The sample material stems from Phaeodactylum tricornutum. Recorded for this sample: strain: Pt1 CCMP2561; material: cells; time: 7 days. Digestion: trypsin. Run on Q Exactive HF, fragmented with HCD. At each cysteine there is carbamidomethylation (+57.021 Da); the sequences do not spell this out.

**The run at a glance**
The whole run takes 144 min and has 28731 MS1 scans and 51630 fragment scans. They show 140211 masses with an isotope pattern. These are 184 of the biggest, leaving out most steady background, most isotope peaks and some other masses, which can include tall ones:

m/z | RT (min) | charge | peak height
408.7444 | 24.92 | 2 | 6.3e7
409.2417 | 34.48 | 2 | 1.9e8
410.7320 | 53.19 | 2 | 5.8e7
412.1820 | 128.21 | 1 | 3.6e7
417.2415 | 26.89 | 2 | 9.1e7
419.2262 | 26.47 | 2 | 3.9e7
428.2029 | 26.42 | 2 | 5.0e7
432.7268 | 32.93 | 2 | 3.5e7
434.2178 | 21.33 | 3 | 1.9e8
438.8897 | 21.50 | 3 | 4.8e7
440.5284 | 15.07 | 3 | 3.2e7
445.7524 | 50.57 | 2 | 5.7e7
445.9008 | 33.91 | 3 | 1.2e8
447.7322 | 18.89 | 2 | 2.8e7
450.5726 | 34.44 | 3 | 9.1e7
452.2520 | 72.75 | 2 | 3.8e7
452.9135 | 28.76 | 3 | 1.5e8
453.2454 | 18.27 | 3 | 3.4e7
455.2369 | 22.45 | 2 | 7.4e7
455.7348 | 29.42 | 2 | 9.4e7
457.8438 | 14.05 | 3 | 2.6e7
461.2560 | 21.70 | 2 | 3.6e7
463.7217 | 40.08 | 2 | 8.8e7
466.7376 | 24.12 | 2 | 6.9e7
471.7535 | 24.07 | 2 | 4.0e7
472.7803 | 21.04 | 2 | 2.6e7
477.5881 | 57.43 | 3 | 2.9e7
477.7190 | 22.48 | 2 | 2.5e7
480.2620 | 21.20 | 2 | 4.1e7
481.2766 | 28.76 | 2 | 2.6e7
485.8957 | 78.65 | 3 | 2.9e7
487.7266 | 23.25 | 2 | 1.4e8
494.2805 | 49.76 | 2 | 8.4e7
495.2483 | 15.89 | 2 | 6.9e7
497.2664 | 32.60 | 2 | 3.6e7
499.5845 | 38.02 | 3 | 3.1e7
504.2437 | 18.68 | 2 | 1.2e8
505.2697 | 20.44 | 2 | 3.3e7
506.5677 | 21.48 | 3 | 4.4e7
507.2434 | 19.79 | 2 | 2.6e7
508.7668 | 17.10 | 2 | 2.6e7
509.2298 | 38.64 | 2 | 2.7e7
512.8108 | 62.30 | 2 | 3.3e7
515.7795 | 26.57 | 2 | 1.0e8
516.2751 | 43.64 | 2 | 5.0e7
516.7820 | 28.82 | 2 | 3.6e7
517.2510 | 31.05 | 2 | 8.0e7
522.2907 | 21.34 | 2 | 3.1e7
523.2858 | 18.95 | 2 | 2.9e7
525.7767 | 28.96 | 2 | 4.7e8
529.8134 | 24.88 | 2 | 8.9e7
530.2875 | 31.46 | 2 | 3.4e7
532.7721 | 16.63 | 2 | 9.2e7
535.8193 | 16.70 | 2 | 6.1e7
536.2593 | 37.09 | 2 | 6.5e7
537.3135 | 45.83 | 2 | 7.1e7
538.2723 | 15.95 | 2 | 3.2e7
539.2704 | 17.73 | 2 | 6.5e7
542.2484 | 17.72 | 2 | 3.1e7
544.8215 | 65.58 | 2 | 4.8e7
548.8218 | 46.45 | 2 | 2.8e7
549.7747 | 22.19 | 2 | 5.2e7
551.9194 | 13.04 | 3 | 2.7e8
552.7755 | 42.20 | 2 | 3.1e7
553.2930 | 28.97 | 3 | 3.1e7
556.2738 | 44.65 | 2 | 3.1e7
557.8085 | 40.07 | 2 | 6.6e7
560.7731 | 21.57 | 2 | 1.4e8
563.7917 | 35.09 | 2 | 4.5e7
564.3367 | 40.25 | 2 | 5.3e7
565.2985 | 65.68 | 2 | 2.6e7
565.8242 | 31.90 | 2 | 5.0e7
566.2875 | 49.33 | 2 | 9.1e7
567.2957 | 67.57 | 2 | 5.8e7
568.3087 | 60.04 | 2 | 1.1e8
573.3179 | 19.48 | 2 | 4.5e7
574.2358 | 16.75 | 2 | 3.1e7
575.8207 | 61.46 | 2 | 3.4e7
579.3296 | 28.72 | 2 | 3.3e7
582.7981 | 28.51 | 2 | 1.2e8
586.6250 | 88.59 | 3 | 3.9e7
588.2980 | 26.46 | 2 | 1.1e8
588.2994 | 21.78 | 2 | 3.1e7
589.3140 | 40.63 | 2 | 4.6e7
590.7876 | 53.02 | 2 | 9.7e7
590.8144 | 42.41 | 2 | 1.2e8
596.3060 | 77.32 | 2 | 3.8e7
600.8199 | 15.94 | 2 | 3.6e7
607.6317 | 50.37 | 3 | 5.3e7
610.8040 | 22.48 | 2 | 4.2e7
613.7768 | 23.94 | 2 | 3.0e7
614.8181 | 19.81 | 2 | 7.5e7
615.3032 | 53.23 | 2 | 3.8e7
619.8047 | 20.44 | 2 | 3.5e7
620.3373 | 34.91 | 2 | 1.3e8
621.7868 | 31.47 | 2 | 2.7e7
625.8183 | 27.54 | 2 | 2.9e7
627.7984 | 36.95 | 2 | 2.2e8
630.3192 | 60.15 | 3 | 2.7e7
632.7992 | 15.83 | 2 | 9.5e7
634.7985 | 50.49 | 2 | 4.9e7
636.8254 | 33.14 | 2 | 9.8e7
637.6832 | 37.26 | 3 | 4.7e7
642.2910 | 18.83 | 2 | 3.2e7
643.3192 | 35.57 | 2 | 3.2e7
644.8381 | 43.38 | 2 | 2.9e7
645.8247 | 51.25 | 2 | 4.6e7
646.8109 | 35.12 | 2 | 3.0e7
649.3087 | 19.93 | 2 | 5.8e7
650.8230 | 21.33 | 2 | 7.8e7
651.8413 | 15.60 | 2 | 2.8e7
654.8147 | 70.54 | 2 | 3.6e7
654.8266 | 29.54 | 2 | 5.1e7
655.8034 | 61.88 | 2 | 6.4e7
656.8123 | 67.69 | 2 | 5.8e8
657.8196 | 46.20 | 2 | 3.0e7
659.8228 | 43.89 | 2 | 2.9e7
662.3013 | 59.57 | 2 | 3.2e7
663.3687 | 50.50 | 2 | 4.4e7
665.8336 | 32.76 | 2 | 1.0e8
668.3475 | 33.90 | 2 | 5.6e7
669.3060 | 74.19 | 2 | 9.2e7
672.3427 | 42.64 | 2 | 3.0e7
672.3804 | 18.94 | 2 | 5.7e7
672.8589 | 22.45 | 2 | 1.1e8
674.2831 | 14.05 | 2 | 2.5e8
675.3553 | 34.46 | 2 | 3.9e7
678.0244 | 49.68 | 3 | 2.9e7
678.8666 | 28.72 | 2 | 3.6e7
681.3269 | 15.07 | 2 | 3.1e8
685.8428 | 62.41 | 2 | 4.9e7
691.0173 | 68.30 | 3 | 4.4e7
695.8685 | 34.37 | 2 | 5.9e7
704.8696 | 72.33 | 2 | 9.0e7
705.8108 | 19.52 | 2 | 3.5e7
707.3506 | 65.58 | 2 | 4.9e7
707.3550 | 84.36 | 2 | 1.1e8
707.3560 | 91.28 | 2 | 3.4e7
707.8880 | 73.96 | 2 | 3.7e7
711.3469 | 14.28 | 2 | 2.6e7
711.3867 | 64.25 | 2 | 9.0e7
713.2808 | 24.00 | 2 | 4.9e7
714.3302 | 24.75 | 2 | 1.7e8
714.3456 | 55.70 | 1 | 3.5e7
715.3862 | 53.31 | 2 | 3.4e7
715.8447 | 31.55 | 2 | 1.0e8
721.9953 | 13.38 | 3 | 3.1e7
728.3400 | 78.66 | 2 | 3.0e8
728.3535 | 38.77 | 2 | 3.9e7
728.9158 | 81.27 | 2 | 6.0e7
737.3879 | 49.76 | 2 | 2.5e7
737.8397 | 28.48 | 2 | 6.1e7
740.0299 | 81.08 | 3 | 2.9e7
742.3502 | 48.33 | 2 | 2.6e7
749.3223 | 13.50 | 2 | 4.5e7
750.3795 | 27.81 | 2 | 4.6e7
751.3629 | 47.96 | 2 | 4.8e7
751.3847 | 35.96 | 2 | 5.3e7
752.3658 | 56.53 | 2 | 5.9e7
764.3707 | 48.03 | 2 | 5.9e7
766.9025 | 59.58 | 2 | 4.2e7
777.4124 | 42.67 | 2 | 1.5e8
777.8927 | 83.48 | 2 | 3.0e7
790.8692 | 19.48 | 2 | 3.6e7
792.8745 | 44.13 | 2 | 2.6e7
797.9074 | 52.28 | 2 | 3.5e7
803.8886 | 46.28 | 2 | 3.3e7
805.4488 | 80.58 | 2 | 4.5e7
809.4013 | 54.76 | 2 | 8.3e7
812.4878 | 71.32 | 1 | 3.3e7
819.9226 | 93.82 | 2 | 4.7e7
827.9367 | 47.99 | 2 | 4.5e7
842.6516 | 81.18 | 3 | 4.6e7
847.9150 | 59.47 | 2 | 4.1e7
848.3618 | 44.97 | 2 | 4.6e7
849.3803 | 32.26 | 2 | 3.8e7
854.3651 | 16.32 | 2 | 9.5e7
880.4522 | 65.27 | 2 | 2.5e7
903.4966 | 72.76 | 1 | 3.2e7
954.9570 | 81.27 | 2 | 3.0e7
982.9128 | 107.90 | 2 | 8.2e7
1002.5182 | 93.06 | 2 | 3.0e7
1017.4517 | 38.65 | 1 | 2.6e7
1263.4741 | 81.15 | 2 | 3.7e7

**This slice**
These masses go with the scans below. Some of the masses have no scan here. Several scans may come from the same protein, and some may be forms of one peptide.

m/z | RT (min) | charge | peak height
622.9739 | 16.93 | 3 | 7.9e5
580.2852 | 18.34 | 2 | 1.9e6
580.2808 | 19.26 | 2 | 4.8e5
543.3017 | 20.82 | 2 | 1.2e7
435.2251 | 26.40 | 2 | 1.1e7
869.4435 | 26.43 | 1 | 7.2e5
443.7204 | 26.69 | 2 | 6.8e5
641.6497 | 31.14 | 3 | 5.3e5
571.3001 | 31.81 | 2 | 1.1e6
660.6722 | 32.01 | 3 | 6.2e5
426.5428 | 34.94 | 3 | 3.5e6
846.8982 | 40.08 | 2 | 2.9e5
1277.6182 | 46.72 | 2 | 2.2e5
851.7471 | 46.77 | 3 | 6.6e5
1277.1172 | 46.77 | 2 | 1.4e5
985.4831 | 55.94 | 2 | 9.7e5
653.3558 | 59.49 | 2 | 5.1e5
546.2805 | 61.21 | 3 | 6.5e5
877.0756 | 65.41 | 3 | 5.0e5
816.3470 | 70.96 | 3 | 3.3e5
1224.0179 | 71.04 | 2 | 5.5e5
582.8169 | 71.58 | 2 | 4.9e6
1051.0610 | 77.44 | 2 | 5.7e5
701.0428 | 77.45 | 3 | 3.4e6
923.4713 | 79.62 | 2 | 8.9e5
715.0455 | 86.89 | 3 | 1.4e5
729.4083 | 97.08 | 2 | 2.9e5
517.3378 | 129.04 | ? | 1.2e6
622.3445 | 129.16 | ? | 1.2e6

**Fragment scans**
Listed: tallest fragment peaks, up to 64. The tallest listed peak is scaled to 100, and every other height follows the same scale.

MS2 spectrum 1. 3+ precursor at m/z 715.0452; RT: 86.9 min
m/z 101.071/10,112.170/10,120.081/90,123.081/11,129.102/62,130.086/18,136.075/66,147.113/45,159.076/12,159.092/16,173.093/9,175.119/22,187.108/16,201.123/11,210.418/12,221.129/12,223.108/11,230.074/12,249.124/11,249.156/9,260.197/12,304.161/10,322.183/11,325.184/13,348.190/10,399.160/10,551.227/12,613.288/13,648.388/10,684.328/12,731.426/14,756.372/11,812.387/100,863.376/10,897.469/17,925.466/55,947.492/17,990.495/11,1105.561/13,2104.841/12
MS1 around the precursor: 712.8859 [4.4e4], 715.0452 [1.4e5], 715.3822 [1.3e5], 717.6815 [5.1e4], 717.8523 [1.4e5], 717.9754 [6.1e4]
Leading candidate: (+42.01)-RGEVEAQIISASELSAAELK (0.30)
Fragment matches:
y1: 147.113
y2: 260.197
y7: 731.426
y9: 947.492
y11: 1105.561
b5: 613.288
b6: 684.328
b7: 812.387
b8: 925.466
y1-H2O: 129.102
y1-NH3: 130.086
b19-NH3++: 990.495
a8: 897.469
Q immonium: 101.071

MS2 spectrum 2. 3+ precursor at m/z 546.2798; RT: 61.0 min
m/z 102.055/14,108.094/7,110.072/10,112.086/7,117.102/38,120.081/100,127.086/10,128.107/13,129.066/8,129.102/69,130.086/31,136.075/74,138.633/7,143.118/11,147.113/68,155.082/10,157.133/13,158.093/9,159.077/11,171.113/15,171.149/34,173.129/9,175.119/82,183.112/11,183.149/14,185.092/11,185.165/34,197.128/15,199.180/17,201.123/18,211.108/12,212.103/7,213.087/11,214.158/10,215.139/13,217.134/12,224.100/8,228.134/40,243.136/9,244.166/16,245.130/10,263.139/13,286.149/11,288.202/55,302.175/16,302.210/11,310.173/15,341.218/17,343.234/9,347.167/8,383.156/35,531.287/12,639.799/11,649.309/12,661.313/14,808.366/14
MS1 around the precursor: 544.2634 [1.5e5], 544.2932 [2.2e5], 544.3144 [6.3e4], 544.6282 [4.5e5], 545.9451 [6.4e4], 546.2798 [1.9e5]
Leading candidate: no reliable match

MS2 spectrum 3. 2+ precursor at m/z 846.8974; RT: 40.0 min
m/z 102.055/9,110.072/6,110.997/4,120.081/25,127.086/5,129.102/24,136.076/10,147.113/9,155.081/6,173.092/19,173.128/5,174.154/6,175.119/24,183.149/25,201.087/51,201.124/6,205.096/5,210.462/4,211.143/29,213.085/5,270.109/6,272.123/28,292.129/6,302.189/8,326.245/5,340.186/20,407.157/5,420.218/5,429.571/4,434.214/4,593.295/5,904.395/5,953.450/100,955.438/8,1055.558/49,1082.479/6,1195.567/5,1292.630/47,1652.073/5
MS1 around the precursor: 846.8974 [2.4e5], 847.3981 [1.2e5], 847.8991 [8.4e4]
Leading candidate: AEAEPLEPGTTYCVR (0.99)
Fragment matches:
y1: 175.119
y3: 434.214
y8: 953.450
y9: 1082.479
y10: 1195.567
y11: 1292.630
b2: 201.087
b3: 272.123
b6-H2O: 593.295
a2: 173.092
int. PG-CO: 127.086
int. PG: 155.081
int. PL-CO: 183.149
int. PL: 211.143
int. EPL: 340.186
E immonium: 102.055
Y immonium: 136.076

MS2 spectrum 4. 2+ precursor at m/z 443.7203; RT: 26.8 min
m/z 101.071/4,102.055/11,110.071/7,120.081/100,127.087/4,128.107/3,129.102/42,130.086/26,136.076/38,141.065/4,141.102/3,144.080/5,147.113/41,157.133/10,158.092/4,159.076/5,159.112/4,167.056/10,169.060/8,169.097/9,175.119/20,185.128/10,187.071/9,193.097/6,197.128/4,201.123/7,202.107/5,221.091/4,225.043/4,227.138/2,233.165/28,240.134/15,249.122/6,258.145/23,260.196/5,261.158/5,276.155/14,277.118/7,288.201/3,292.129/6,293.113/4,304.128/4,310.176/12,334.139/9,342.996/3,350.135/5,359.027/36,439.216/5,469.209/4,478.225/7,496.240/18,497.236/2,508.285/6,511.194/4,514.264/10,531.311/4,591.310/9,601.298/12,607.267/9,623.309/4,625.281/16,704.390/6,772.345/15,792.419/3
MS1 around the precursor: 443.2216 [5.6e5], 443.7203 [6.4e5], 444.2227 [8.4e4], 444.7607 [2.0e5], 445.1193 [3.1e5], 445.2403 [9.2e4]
Leading candidate: EGVSGFYK (0.99)
Fragment matches:
y1: 147.113
y2: 310.176
y4: 514.264
y5: 601.298
b2: 187.071
y1-H2O: 129.102
y1-NH3: 130.086
y4-NH3: 497.236
y4-NH3++: 249.122
b2-H2O: 169.060
a1: 102.055
a2: 159.076
a3: 258.145
int. SGF: 292.129
F immonium: 120.081
Y immonium: 136.076

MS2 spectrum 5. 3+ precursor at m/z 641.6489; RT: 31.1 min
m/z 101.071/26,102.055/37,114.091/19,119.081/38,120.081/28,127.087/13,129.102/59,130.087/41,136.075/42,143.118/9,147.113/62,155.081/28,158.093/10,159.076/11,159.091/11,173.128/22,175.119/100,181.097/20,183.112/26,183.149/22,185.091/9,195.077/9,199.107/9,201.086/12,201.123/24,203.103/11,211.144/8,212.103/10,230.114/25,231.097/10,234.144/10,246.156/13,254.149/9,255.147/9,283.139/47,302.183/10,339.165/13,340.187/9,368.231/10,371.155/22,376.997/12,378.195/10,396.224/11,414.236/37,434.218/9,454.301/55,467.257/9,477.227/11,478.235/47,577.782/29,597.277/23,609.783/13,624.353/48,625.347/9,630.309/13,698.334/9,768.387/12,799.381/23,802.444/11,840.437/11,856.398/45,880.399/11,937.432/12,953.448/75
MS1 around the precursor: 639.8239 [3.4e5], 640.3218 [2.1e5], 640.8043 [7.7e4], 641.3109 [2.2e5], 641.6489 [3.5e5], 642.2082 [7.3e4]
Leading candidate: TKAEAEPLEPGTTYCVR via the M+1 peak (0.99)
Fragment matches:
y1: 175.119
y3: 434.218
y4: 597.277
y5: 698.334
y6: 799.381
y7: 856.398
y8: 953.448
y8++: 477.227
b6: 630.309
b8: 840.437
y1-NH3: 158.093
int. EPL: 340.187
E immonium: 102.055
Y immonium: 136.075

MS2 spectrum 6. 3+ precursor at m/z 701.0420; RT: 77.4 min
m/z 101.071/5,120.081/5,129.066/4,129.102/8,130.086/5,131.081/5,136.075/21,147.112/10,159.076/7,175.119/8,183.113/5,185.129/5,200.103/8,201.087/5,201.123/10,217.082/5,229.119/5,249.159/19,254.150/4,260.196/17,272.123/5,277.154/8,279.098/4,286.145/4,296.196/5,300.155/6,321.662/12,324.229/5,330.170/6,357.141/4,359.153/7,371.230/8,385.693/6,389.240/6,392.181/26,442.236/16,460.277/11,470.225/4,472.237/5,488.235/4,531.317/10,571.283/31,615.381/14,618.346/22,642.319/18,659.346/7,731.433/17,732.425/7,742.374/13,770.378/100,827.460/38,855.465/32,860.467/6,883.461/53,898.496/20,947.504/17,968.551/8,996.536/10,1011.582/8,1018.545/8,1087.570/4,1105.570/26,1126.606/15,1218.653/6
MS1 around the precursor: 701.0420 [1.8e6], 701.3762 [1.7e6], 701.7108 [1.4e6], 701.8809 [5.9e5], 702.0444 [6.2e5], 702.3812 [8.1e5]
Leading candidate: RGEVEAQIISASELSAAELK (0.99)
Fragment matches:
y1: 147.112
y2: 260.196
y3: 389.240
y4: 460.277
y5: 531.317
y6: 618.346
y7: 731.433
y8: 860.467
y9: 947.504
y10: 1018.545
y11: 1105.570
y12: 1218.653
b4: 442.236
b5: 571.283
b5++: 286.145
b6: 642.319
b6++: 321.662
b7: 770.378
b7++: 385.693
b8: 883.461
b9: 996.536
y1-H2O: 129.102
y1-NH3: 130.086
y3-H2O: 371.230
y11-H2O: 1087.570
a8: 855.465
a9: 968.551
int. SA-CO: 131.081
int. SA: 159.076
int. IS-H2O: 183.113
int. AQ: 200.103
int. EA: 201.087
int. IS: 201.123
int. SE: 217.082
int. EV: 229.119
int. AAE: 272.123
int. VEA: 300.155
int. SAAE: 359.153
Q immonium: 101.071
Apparently also in the isolation window: LYDIAPDLVVER/2 at m/z 701.88, with y1 175.119, b2 277.154, b3 392.181, y5 615.381, y7 827.460, y8 898.496, y9 1011.582, y10 1126.606

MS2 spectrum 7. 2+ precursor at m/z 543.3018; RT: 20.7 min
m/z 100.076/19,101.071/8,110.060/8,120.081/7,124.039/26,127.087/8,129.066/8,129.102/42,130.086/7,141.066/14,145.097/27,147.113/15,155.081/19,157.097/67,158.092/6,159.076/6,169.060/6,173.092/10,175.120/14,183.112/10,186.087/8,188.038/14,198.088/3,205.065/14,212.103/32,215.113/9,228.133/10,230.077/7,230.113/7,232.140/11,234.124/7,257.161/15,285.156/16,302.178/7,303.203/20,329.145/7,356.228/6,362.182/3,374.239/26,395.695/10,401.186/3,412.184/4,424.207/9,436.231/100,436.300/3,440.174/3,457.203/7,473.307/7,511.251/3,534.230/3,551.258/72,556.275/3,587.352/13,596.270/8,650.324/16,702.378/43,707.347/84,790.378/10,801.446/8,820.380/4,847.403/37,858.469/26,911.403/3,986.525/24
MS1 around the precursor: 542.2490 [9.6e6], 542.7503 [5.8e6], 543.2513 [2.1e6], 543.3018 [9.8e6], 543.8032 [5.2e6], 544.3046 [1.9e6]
Leading candidate: VGAGVDNVAGVK (0.99)
Fragment matches:
y1: 147.113
y3: 303.203
y4: 374.239
y5: 473.307
y6: 587.352
y7: 702.378
y8: 801.446
y9: 858.469
y11: 986.525
b2: 157.097
b3: 228.133
b4: 285.156
y1-NH3: 130.086
y4-H2O: 356.228
b7-NH3: 596.270
a2: 129.102
a4: 257.161
int. GAG: 186.087
int. VDN: 329.145

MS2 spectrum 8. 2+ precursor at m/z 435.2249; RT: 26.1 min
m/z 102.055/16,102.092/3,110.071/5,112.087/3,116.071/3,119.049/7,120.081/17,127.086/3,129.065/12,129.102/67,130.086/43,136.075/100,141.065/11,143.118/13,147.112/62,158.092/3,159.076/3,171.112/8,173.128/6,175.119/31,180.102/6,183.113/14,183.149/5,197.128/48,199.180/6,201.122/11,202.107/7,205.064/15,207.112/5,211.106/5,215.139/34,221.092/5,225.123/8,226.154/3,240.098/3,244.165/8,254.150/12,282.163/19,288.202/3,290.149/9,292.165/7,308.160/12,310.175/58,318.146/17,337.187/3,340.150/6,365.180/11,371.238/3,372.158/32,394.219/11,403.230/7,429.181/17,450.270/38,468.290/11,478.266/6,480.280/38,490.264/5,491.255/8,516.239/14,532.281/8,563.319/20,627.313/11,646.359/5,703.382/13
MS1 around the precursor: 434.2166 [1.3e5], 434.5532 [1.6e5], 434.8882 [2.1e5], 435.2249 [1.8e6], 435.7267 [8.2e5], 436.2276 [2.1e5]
Leading candidate: ELM(+15.99)GLYK (0.98)
Fragment matches:
y1: 147.112
y2: 310.175
y4: 480.280
y5: 627.313
y1-H2O: 129.102
y1-NH3: 130.086
y2-H2O: 292.165
y5-CH4SO: 563.319
b2-H2O: 225.123
b3-H2O: 372.158
b4-H2O: 429.181
a1: 102.055
a2: 215.139
int. GL-CO: 143.118
int. GL: 171.112
int. M(+15.99)G: 205.064
int. LM(+15.99)G: 318.146
Y immonium: 136.075

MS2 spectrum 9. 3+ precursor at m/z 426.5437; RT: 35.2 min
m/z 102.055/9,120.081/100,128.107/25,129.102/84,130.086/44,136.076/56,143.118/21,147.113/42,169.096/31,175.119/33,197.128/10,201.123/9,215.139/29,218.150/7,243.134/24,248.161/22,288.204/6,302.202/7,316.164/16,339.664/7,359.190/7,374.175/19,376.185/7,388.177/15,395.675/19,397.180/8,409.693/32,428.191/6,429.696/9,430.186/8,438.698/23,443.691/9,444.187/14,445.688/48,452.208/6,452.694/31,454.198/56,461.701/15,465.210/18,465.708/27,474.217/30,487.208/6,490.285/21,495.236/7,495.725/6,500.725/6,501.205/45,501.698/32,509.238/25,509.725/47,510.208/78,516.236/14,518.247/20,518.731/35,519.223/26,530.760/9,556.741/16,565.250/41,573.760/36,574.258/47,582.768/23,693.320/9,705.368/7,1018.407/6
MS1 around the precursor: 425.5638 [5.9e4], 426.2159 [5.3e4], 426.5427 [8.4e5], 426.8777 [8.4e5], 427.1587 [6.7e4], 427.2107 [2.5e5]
Leading candidate: IELFQQDCPK (0.75)
Fragment matches:
y1: 147.113
y4: 519.223
y6++: 388.177
y7++: 461.701
y8++: 518.247
y9++: 582.768
b2: 243.134
y1-H2O: 129.102
y1-NH3: 130.086
y4-H2O: 501.205
y7-H2O++: 452.694
y8-H2O++: 509.238
y9-H2O++: 573.760
y9-NH3++: 574.258
a2: 215.139
E immonium: 102.055
F immonium: 120.081

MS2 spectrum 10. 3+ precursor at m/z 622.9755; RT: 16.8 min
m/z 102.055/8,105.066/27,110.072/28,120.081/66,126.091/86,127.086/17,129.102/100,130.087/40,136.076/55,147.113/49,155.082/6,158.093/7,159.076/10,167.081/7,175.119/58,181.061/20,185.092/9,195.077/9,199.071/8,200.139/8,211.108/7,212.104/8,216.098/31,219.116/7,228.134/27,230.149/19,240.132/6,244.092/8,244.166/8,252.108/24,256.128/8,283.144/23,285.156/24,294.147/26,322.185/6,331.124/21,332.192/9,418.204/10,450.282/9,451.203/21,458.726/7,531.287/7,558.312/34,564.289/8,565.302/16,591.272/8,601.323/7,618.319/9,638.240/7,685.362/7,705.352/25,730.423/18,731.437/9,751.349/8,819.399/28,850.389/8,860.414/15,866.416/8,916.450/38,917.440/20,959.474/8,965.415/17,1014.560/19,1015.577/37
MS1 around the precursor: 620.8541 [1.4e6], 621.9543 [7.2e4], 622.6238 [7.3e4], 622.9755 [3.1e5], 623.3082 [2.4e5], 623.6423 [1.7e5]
Leading candidate: NHQALTATNPNSSLQDR (0.99)
Fragment matches:
y1: 175.119
y3: 418.204
y4: 531.287
y5: 618.319
y6: 705.352
y7: 819.399
y8: 916.450
y8++: 458.726
b2: 252.108
b4: 451.203
b5: 564.289
y1-NH3: 158.093
H immonium: 110.072

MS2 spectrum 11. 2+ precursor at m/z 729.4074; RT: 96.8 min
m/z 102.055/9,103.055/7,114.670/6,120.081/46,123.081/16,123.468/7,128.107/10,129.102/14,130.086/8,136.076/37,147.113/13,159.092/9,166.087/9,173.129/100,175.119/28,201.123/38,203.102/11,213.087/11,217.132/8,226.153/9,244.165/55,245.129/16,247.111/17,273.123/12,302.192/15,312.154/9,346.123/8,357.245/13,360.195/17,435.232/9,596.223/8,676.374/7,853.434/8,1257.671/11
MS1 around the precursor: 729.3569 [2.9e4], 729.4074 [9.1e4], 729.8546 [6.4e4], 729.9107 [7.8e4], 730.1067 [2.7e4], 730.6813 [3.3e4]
Leading candidate: SITEDTLEVLLPK (0.90)
Fragment matches:
y1: 147.113
y2: 244.165
y3: 357.245
y11: 1257.671
b2: 201.123
y1-H2O: 129.102
y1-NH3: 130.086
y2-H2O: 226.153
a2: 173.129
int. TED: 346.123
E immonium: 102.055

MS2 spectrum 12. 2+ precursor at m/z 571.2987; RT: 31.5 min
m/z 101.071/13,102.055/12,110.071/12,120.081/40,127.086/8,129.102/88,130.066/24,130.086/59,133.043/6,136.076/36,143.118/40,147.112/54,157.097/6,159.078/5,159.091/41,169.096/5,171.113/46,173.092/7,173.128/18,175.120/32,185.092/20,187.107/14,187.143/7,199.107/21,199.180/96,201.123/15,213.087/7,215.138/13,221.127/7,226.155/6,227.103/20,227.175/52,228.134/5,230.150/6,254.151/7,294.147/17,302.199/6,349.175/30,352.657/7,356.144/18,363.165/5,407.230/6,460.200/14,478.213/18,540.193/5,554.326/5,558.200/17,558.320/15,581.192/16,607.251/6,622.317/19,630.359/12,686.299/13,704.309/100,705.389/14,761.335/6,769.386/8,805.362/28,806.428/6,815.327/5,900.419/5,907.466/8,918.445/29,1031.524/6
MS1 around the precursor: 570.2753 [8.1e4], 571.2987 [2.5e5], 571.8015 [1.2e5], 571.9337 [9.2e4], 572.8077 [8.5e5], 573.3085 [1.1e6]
Leading candidate: VATTFSQLM(+15.99)K (0.99)
Fragment matches:
y1: 147.112
y2: 294.147
y3: 407.230
y5: 622.317
y6: 769.386
b2: 171.113
y1-H2O: 129.102
y1-NH3: 130.086
y2-CH4SO: 230.150
y5-CH4SO: 558.320
y6-CH4SO: 705.389
b3-H2O: 254.151
a2: 143.118
int. FSQ: 363.165
Q immonium: 101.071
F immonium: 120.081

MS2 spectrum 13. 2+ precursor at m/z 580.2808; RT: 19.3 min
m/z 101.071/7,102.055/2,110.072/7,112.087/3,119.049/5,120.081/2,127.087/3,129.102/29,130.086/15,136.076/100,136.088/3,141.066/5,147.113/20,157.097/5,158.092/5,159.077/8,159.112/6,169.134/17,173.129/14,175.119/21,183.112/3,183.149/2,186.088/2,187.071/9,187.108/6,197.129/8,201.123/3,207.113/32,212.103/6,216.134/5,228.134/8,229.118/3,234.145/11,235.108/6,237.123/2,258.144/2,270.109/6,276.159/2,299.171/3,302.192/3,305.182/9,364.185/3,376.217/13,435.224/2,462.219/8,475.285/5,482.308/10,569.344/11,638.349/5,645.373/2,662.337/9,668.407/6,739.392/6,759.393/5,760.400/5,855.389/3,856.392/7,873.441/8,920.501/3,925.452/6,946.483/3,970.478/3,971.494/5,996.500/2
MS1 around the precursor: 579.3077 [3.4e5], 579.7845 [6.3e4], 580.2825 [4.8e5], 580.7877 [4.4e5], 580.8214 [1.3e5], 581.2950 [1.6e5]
Leading candidate: YAN(+0.98)ATYVAASK (0.90)
Fragment matches:
y1: 147.113
y2: 234.145
y3: 305.182
y4: 376.217
y5: 475.285
y6: 638.349
y7: 739.392
y9: 925.452
y10: 996.500
b2: 235.108
b8: 855.389
y1-H2O: 129.102
y1-NH3: 130.086
y2-H2O: 216.134
a2: 207.113
int. AS-H2O: 141.066
int. AS: 159.077
int. AN(+0.98): 187.071
int. TYV: 364.185
int. ATYV: 435.224
Y immonium: 136.076

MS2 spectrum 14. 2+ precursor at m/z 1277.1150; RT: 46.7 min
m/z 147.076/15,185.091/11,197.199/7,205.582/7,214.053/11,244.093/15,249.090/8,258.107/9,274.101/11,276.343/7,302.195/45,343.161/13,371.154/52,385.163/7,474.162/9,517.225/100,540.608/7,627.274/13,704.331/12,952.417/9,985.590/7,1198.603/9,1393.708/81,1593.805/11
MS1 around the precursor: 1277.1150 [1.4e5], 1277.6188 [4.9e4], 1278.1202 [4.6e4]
Leading candidate: GDAVTM(+15.99)IQEAQPVRPAEVQPSGEQ (0.90)
Fragment matches:
y1: 147.076
y5: 517.225
y13: 1393.708
b3: 244.093
b4: 343.161
b7: 704.331
y2-H2O: 258.107
y6-H2O: 627.274
int. PS: 185.091
int. TM(+15.99): 249.090
int. SGE: 274.101
int. PSGE: 371.154

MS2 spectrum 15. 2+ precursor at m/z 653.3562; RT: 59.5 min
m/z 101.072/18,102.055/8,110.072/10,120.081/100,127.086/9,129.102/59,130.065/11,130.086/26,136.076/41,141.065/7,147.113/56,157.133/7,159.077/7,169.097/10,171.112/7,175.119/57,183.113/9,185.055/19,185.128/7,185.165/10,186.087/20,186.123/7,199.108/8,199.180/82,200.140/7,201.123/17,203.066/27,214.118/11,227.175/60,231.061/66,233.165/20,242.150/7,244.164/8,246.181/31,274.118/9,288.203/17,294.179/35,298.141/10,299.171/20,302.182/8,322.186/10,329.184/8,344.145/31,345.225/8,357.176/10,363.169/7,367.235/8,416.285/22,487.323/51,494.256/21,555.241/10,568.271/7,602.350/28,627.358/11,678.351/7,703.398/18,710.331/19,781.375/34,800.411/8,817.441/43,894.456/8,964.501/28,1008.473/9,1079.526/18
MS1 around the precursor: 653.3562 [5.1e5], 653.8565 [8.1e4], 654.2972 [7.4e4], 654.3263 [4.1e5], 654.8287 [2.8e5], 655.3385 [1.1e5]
Leading candidate: ILANIATDAEFK (0.99)
Fragment matches:
y1: 147.113
y2: 294.179
y4: 494.256
y6: 710.331
y7: 781.375
y8: 894.456
y10: 1079.526
b2: 227.175
y1-H2O: 129.102
y1-NH3: 130.086
a2: 199.180
int. LAN: 299.171
E immonium: 102.055
F immonium: 120.081

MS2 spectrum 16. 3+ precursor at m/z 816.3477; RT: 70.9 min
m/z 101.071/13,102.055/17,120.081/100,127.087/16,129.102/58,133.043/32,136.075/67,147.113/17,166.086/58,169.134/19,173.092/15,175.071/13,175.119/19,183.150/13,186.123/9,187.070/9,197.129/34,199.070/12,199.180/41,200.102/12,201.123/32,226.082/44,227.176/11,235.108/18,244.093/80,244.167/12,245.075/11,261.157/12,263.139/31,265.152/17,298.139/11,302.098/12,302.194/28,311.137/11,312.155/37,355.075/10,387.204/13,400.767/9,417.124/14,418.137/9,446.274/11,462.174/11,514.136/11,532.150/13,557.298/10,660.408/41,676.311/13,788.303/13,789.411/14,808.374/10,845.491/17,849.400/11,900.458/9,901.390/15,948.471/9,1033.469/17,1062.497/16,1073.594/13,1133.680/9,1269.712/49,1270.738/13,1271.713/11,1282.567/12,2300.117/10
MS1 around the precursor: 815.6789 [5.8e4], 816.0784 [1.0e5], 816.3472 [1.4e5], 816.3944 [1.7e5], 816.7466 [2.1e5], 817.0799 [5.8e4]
Leading candidate: GKENDEDITAQYDADDDADVVF via the M+2 peak (0.60)
Fragment matches:
y1: 166.086
y2: 265.152
b2: 186.123
b7: 788.303
b8: 901.390
b3-NH3: 298.139
int. DAD: 302.098
int. DADD: 417.124
Q immonium: 101.071
E immonium: 102.055
F immonium: 120.081
Y immonium: 136.075

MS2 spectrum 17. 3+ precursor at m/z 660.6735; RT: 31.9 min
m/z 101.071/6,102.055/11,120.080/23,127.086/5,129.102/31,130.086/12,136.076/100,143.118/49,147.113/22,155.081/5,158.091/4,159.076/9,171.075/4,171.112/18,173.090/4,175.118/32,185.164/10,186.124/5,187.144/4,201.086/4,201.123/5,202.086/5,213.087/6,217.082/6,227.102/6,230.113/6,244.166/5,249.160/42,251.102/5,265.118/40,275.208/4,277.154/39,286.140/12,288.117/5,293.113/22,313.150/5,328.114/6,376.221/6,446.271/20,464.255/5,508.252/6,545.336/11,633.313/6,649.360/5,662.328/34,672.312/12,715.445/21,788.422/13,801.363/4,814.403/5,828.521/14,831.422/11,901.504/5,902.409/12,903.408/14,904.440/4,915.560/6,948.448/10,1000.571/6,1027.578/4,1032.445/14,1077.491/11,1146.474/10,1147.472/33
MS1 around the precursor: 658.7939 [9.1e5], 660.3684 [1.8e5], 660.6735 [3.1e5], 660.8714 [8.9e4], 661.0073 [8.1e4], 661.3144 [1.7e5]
Leading candidate: YETGATAENQSLGLVGGGKK (0.90)
Fragment matches:
y1: 147.113
y2: 275.208
y5: 446.271
y6: 545.336
y8: 715.445
y9: 828.521
y10: 915.560
b2: 293.113
y1-H2O: 129.102
y1-NH3: 130.086
a2: 265.118
int. TGA: 230.113
int. ETG: 288.117
Q immonium: 101.071
E immonium: 102.055
Y immonium: 136.076

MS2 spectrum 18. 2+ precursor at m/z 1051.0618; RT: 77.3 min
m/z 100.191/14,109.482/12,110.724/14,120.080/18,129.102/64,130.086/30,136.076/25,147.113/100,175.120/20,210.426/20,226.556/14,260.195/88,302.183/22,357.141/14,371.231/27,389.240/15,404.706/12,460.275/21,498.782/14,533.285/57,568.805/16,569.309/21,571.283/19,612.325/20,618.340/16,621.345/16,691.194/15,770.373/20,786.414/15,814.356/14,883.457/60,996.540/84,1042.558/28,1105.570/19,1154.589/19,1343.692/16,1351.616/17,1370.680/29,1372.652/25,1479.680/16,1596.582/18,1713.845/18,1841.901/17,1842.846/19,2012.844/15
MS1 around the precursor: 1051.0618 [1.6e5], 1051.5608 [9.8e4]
The same neutral mass as scan 6, at another charge and at about the same time. Shared peaks include scan 6's b8, b9, y1, y2, y3, y4, y6 and y11.
Leading candidate: RGEVEAQIISASELSAAELK (0.99)
Fragment matches:
y1: 147.113
y2: 260.195
y3: 389.240
y4: 460.275
y6: 618.340
y11: 1105.570
b5: 571.283
b7: 770.373
b8: 883.457
b9: 996.540
b11: 1154.589
b13: 1370.680
b18: 1841.901
y1-H2O: 129.102
y1-NH3: 130.086
y3-H2O: 371.231
b10-H2O++: 533.285
b11-H2O++: 568.805
b12-H2O++: 612.325
precursor-NH3++: 1042.558
b11-H2O++ iso1: 569.309

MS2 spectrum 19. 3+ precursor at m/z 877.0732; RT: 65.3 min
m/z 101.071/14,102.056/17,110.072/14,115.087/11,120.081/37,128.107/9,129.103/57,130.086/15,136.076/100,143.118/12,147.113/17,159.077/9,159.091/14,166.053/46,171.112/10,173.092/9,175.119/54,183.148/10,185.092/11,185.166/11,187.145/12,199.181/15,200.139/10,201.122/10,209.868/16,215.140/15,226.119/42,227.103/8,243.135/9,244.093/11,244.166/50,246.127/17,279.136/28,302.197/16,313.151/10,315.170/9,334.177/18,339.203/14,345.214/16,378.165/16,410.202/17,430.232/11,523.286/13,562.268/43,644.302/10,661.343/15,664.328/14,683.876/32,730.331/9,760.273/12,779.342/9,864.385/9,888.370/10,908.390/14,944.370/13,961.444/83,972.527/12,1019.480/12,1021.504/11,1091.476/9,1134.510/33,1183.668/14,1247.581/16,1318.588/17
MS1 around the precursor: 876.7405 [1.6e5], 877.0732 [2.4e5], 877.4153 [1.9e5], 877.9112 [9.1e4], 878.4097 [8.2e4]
Leading candidate: DASGQDGEPSPQLVLDTEQVGCTPK via the M+1 peak (0.85)
Fragment matches:
y1: 147.113
y2: 244.166
y3: 345.214
y5: 562.268
y6: 661.343
y9: 1019.480
y10: 1134.510
y11: 1247.581
b8: 760.273
b10: 944.370
y1-H2O: 129.103
y1-NH3: 130.086
y6-NH3: 644.302
a2: 159.077
int. SPQ: 313.151
int. PQL: 339.203
int. PSPQ: 410.202
int. PSPQL: 523.286
Q immonium: 101.071
E immonium: 102.056

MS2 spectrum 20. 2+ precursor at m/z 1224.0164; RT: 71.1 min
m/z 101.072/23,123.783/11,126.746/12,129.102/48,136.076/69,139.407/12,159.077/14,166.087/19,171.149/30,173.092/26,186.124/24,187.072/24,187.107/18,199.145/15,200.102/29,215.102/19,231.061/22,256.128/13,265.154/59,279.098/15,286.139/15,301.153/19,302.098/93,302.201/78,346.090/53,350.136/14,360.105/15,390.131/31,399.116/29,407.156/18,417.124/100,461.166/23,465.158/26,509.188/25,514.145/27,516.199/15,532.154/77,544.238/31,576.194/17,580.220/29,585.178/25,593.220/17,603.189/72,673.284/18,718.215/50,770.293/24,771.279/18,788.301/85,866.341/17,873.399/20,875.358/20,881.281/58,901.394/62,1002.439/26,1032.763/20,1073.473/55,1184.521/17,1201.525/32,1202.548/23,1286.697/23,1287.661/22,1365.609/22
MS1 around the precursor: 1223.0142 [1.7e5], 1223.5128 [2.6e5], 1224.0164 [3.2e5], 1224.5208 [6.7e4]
Leading candidate: GKENDEDITAQYDADDDADVVF via the M+2 peak (0.90)
Fragment matches:
y1: 166.087
y2: 265.154
b2: 186.124
b5: 544.238
b6: 673.284
b7: 788.301
b8: 901.394
b9: 1002.439
b10: 1073.473
b11: 1201.525
b7-H2O: 770.293
b7-NH3: 771.279
b11-NH3: 1184.521
a8: 873.399
int. ADV: 286.139
int. TAQ: 301.153
int. DAD: 302.098
int. DDD: 346.090
int. YDA: 350.136
int. DED: 360.105
int. QYD: 407.156
int. DADD: 417.124
int. YDAD: 465.158
Q immonium: 101.072
Y immonium: 136.076

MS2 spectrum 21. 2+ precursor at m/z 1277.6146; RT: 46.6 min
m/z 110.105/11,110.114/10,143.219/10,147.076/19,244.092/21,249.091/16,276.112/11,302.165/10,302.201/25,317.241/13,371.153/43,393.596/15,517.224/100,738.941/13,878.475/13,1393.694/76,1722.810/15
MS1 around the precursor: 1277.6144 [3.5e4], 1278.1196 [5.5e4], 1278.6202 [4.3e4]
Leading candidate: GDAVTM(+15.99)IQEAQPVRPAEVQPSGEQ via the M+1 peak (0.55) / GDAVTM(+15.99)IQEAQ(+0.98)PVRPAEVQPSGEQ (0.05)
The 1 Da shift has two readings: isotope or deamidation.
Fragment matches (best match):
y1: 147.076
y5: 517.224
y13: 1393.694
b3: 244.092
int. TM(+15.99): 249.091
int. PSGE: 371.153

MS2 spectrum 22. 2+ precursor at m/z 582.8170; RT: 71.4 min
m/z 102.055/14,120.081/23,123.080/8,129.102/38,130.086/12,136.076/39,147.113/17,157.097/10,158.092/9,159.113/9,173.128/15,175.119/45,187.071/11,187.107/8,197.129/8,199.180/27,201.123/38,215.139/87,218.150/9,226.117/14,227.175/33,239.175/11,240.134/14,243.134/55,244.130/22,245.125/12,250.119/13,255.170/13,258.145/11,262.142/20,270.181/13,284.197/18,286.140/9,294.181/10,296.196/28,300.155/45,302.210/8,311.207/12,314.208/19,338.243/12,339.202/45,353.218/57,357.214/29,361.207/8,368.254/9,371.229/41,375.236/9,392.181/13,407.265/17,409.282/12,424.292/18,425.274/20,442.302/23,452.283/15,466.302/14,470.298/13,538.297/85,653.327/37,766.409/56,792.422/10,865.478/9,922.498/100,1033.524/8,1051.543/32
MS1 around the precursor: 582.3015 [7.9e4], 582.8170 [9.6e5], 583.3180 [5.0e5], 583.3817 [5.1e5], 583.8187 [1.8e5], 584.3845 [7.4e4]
Leading candidate: IEGVLDYISR (0.99)
Fragment matches:
y1: 175.119
y3: 375.236
y4: 538.297
y5: 653.327
y6: 766.409
y7: 865.478
y8: 922.498
y9: 1051.543
b2: 243.134
b3: 300.155
y1-NH3: 158.092
y2-NH3: 245.125
y9-H2O: 1033.524
a2: 215.139
int. GV-CO: 129.102
int. GV: 157.097
int. IS-CO: 173.128
int. EG: 187.071
int. IS: 201.123
int. GVL: 270.181
int. EGV: 286.140
int. LDY: 392.181
E immonium: 102.055
Y immonium: 136.076

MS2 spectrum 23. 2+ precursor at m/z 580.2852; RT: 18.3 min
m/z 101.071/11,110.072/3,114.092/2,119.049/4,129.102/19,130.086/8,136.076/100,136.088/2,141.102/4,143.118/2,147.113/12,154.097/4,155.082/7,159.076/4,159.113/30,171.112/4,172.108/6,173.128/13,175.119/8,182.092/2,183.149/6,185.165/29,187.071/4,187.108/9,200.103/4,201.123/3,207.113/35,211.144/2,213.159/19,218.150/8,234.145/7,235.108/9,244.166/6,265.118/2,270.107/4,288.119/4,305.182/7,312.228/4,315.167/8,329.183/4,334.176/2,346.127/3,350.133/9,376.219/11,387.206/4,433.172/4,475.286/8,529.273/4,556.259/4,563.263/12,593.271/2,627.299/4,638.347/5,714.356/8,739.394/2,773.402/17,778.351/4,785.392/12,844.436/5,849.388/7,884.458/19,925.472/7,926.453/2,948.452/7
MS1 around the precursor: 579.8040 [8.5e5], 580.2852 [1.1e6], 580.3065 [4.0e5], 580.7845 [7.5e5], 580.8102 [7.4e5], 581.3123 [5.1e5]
Same precursor as scan 13. The peaks in common include scan 13's y1, y2, y3, y4, y5, y6, y7 and y9.
Leading candidate: YAN(+0.98)ATYVAASK (0.99)
Fragment matches:
y1: 147.113
y2: 234.145
y3: 305.182
y4: 376.219
y5: 475.286
y6: 638.347
y7: 739.394
y9: 925.472
b2: 235.108
b3: 350.133
y1-H2O: 129.102
y1-NH3: 130.086
a2: 207.113
int. N(+0.98)AT-H2O: 270.107
int. N(+0.98)AT: 288.119
int. VAAS: 329.183
int. YVA: 334.176
Y immonium: 136.076

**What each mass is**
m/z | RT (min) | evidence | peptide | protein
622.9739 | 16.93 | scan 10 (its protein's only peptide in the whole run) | NHQALTATNPNSSLQDR | Uncharacterized protein (A0A8J9TWK2) (rests on one peptide)
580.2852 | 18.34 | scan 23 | YAN(+0.98)ATYVAASK | ATP synthase subunit O, mitochondrial (A0A8J9SHL9)
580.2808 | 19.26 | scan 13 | YAN(+0.98)ATYVAASK | ATP synthase subunit O, mitochondrial (A0A8J9SHL9)
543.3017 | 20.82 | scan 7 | VGAGVDNVAGVK | Vacuolar ATP synthase subunit D (B7G360)
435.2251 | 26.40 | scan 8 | ELM(+15.99)GLYK | ATP synthase subunit O, mitochondrial (A0A8J9SHL9)
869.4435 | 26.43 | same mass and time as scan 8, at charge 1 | ELM(+15.99)GLYK | ATP synthase subunit O, mitochondrial (A0A8J9SHL9)
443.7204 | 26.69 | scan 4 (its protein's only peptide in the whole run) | EGVSGFYK | Uncharacterized protein (B7GBT9) (rests on one peptide)
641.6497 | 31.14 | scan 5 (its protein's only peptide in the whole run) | TKAEAEPLEPGTTYCVR via the M+1 peak | Fibronectin type-III domain-containing protein (B7FZX1) (rests on one peptide)
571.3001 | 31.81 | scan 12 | VATTFSQLM(+15.99)K | ATP synthase subunit O, mitochondrial (A0A8J9SHL9)
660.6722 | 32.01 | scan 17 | YETGATAENQSLGLVGGGKK | Vacuolar ATP synthase subunit D (B7G360)
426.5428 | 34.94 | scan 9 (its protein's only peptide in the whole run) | IELFQQDCPK (uncertain) | Peptidyl-prolyl cis-trans isomerase (A0A8J9WZM9), if the peptide is right (rests on one peptide)
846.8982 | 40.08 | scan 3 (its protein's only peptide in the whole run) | AEAEPLEPGTTYCVR | Fibronectin type-III domain-containing protein (B7FZX1) (rests on one peptide)
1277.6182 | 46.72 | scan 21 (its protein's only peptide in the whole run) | GDAVTM(+15.99)IQEAQPVRPAEVQPSGEQ via the M+1 peak (uncertain) | Small nuclear ribonucleoprotein E (A0A8J9TFT4), if the peptide is right (rests on one peptide)
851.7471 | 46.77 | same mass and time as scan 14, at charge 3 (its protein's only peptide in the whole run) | GDAVTM(+15.99)IQEAQPVRPAEVQPSGEQ | Small nuclear ribonucleoprotein E (A0A8J9TFT4) (rests on one peptide)
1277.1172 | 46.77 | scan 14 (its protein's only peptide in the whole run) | GDAVTM(+15.99)IQEAQPVRPAEVQPSGEQ | Small nuclear ribonucleoprotein E (A0A8J9TFT4) (rests on one peptide)
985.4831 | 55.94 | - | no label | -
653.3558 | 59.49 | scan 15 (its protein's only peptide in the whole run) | ILANIATDAEFK | Uncharacterized protein (A0A8J9XBL3) (rests on one peptide)
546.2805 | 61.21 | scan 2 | no label | -
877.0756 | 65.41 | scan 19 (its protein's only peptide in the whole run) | DASGQDGEPSPQLVLDTEQVGCTPK via the M+1 peak | Fibronectin type-III domain-containing protein (B7FZX1) (rests on one peptide)
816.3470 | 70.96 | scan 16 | GKENDEDITAQYDADDDADVVF via the M+2 peak (uncertain) | Vacuolar ATP synthase subunit D (B7G360), if the peptide is right
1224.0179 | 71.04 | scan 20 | GKENDEDITAQYDADDDADVVF via the M+2 peak | Vacuolar ATP synthase subunit D (B7G360)
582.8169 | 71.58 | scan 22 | IEGVLDYISR | Vacuolar ATP synthase subunit D (B7G360)
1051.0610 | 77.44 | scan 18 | RGEVEAQIISASELSAAELK | ATP synthase subunit O, mitochondrial (A0A8J9SHL9)
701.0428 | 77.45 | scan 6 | RGEVEAQIISASELSAAELK | ATP synthase subunit O, mitochondrial (A0A8J9SHL9)
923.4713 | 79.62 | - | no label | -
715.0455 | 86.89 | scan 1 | (+42.01)-RGEVEAQIISASELSAAELK (only a guess) | ATP synthase subunit O, mitochondrial (A0A8J9SHL9), if the peptide is right
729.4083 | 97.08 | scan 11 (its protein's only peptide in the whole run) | SITEDTLEVLLPK | PUA domain-containing protein (A0A8J9SBD1) (rests on one peptide)
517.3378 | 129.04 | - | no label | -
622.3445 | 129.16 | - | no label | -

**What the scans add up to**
- Scans 3, 5 and 19: 3 peptides of Fibronectin type-III domain-containing protein (PHATRDRAFT_35933, B7FZX1). These scans cover residues 59-75 and 80-104 of its 113 residues.
- Scans 6, 8, 12, 13, 18 and 23: 4 peptides of ATP synthase subunit O, mitochondrial (PTTT1_LOCUS46706, A0A8J9SHL9). These scans cover residues 52-62, 72-78, 133-142 and 145-164 of its 220 residues. Scan 1 may belong here too.
- Scans 7, 17, 20 and 22: 4 peptides of Vacuolar ATP synthase subunit D (PHATRDRAFT_51058, B7G360). These scans cover residues 89-100, 107-126, 176-185 and 234-255 of its 255 residues. Scan 16 may belong here too.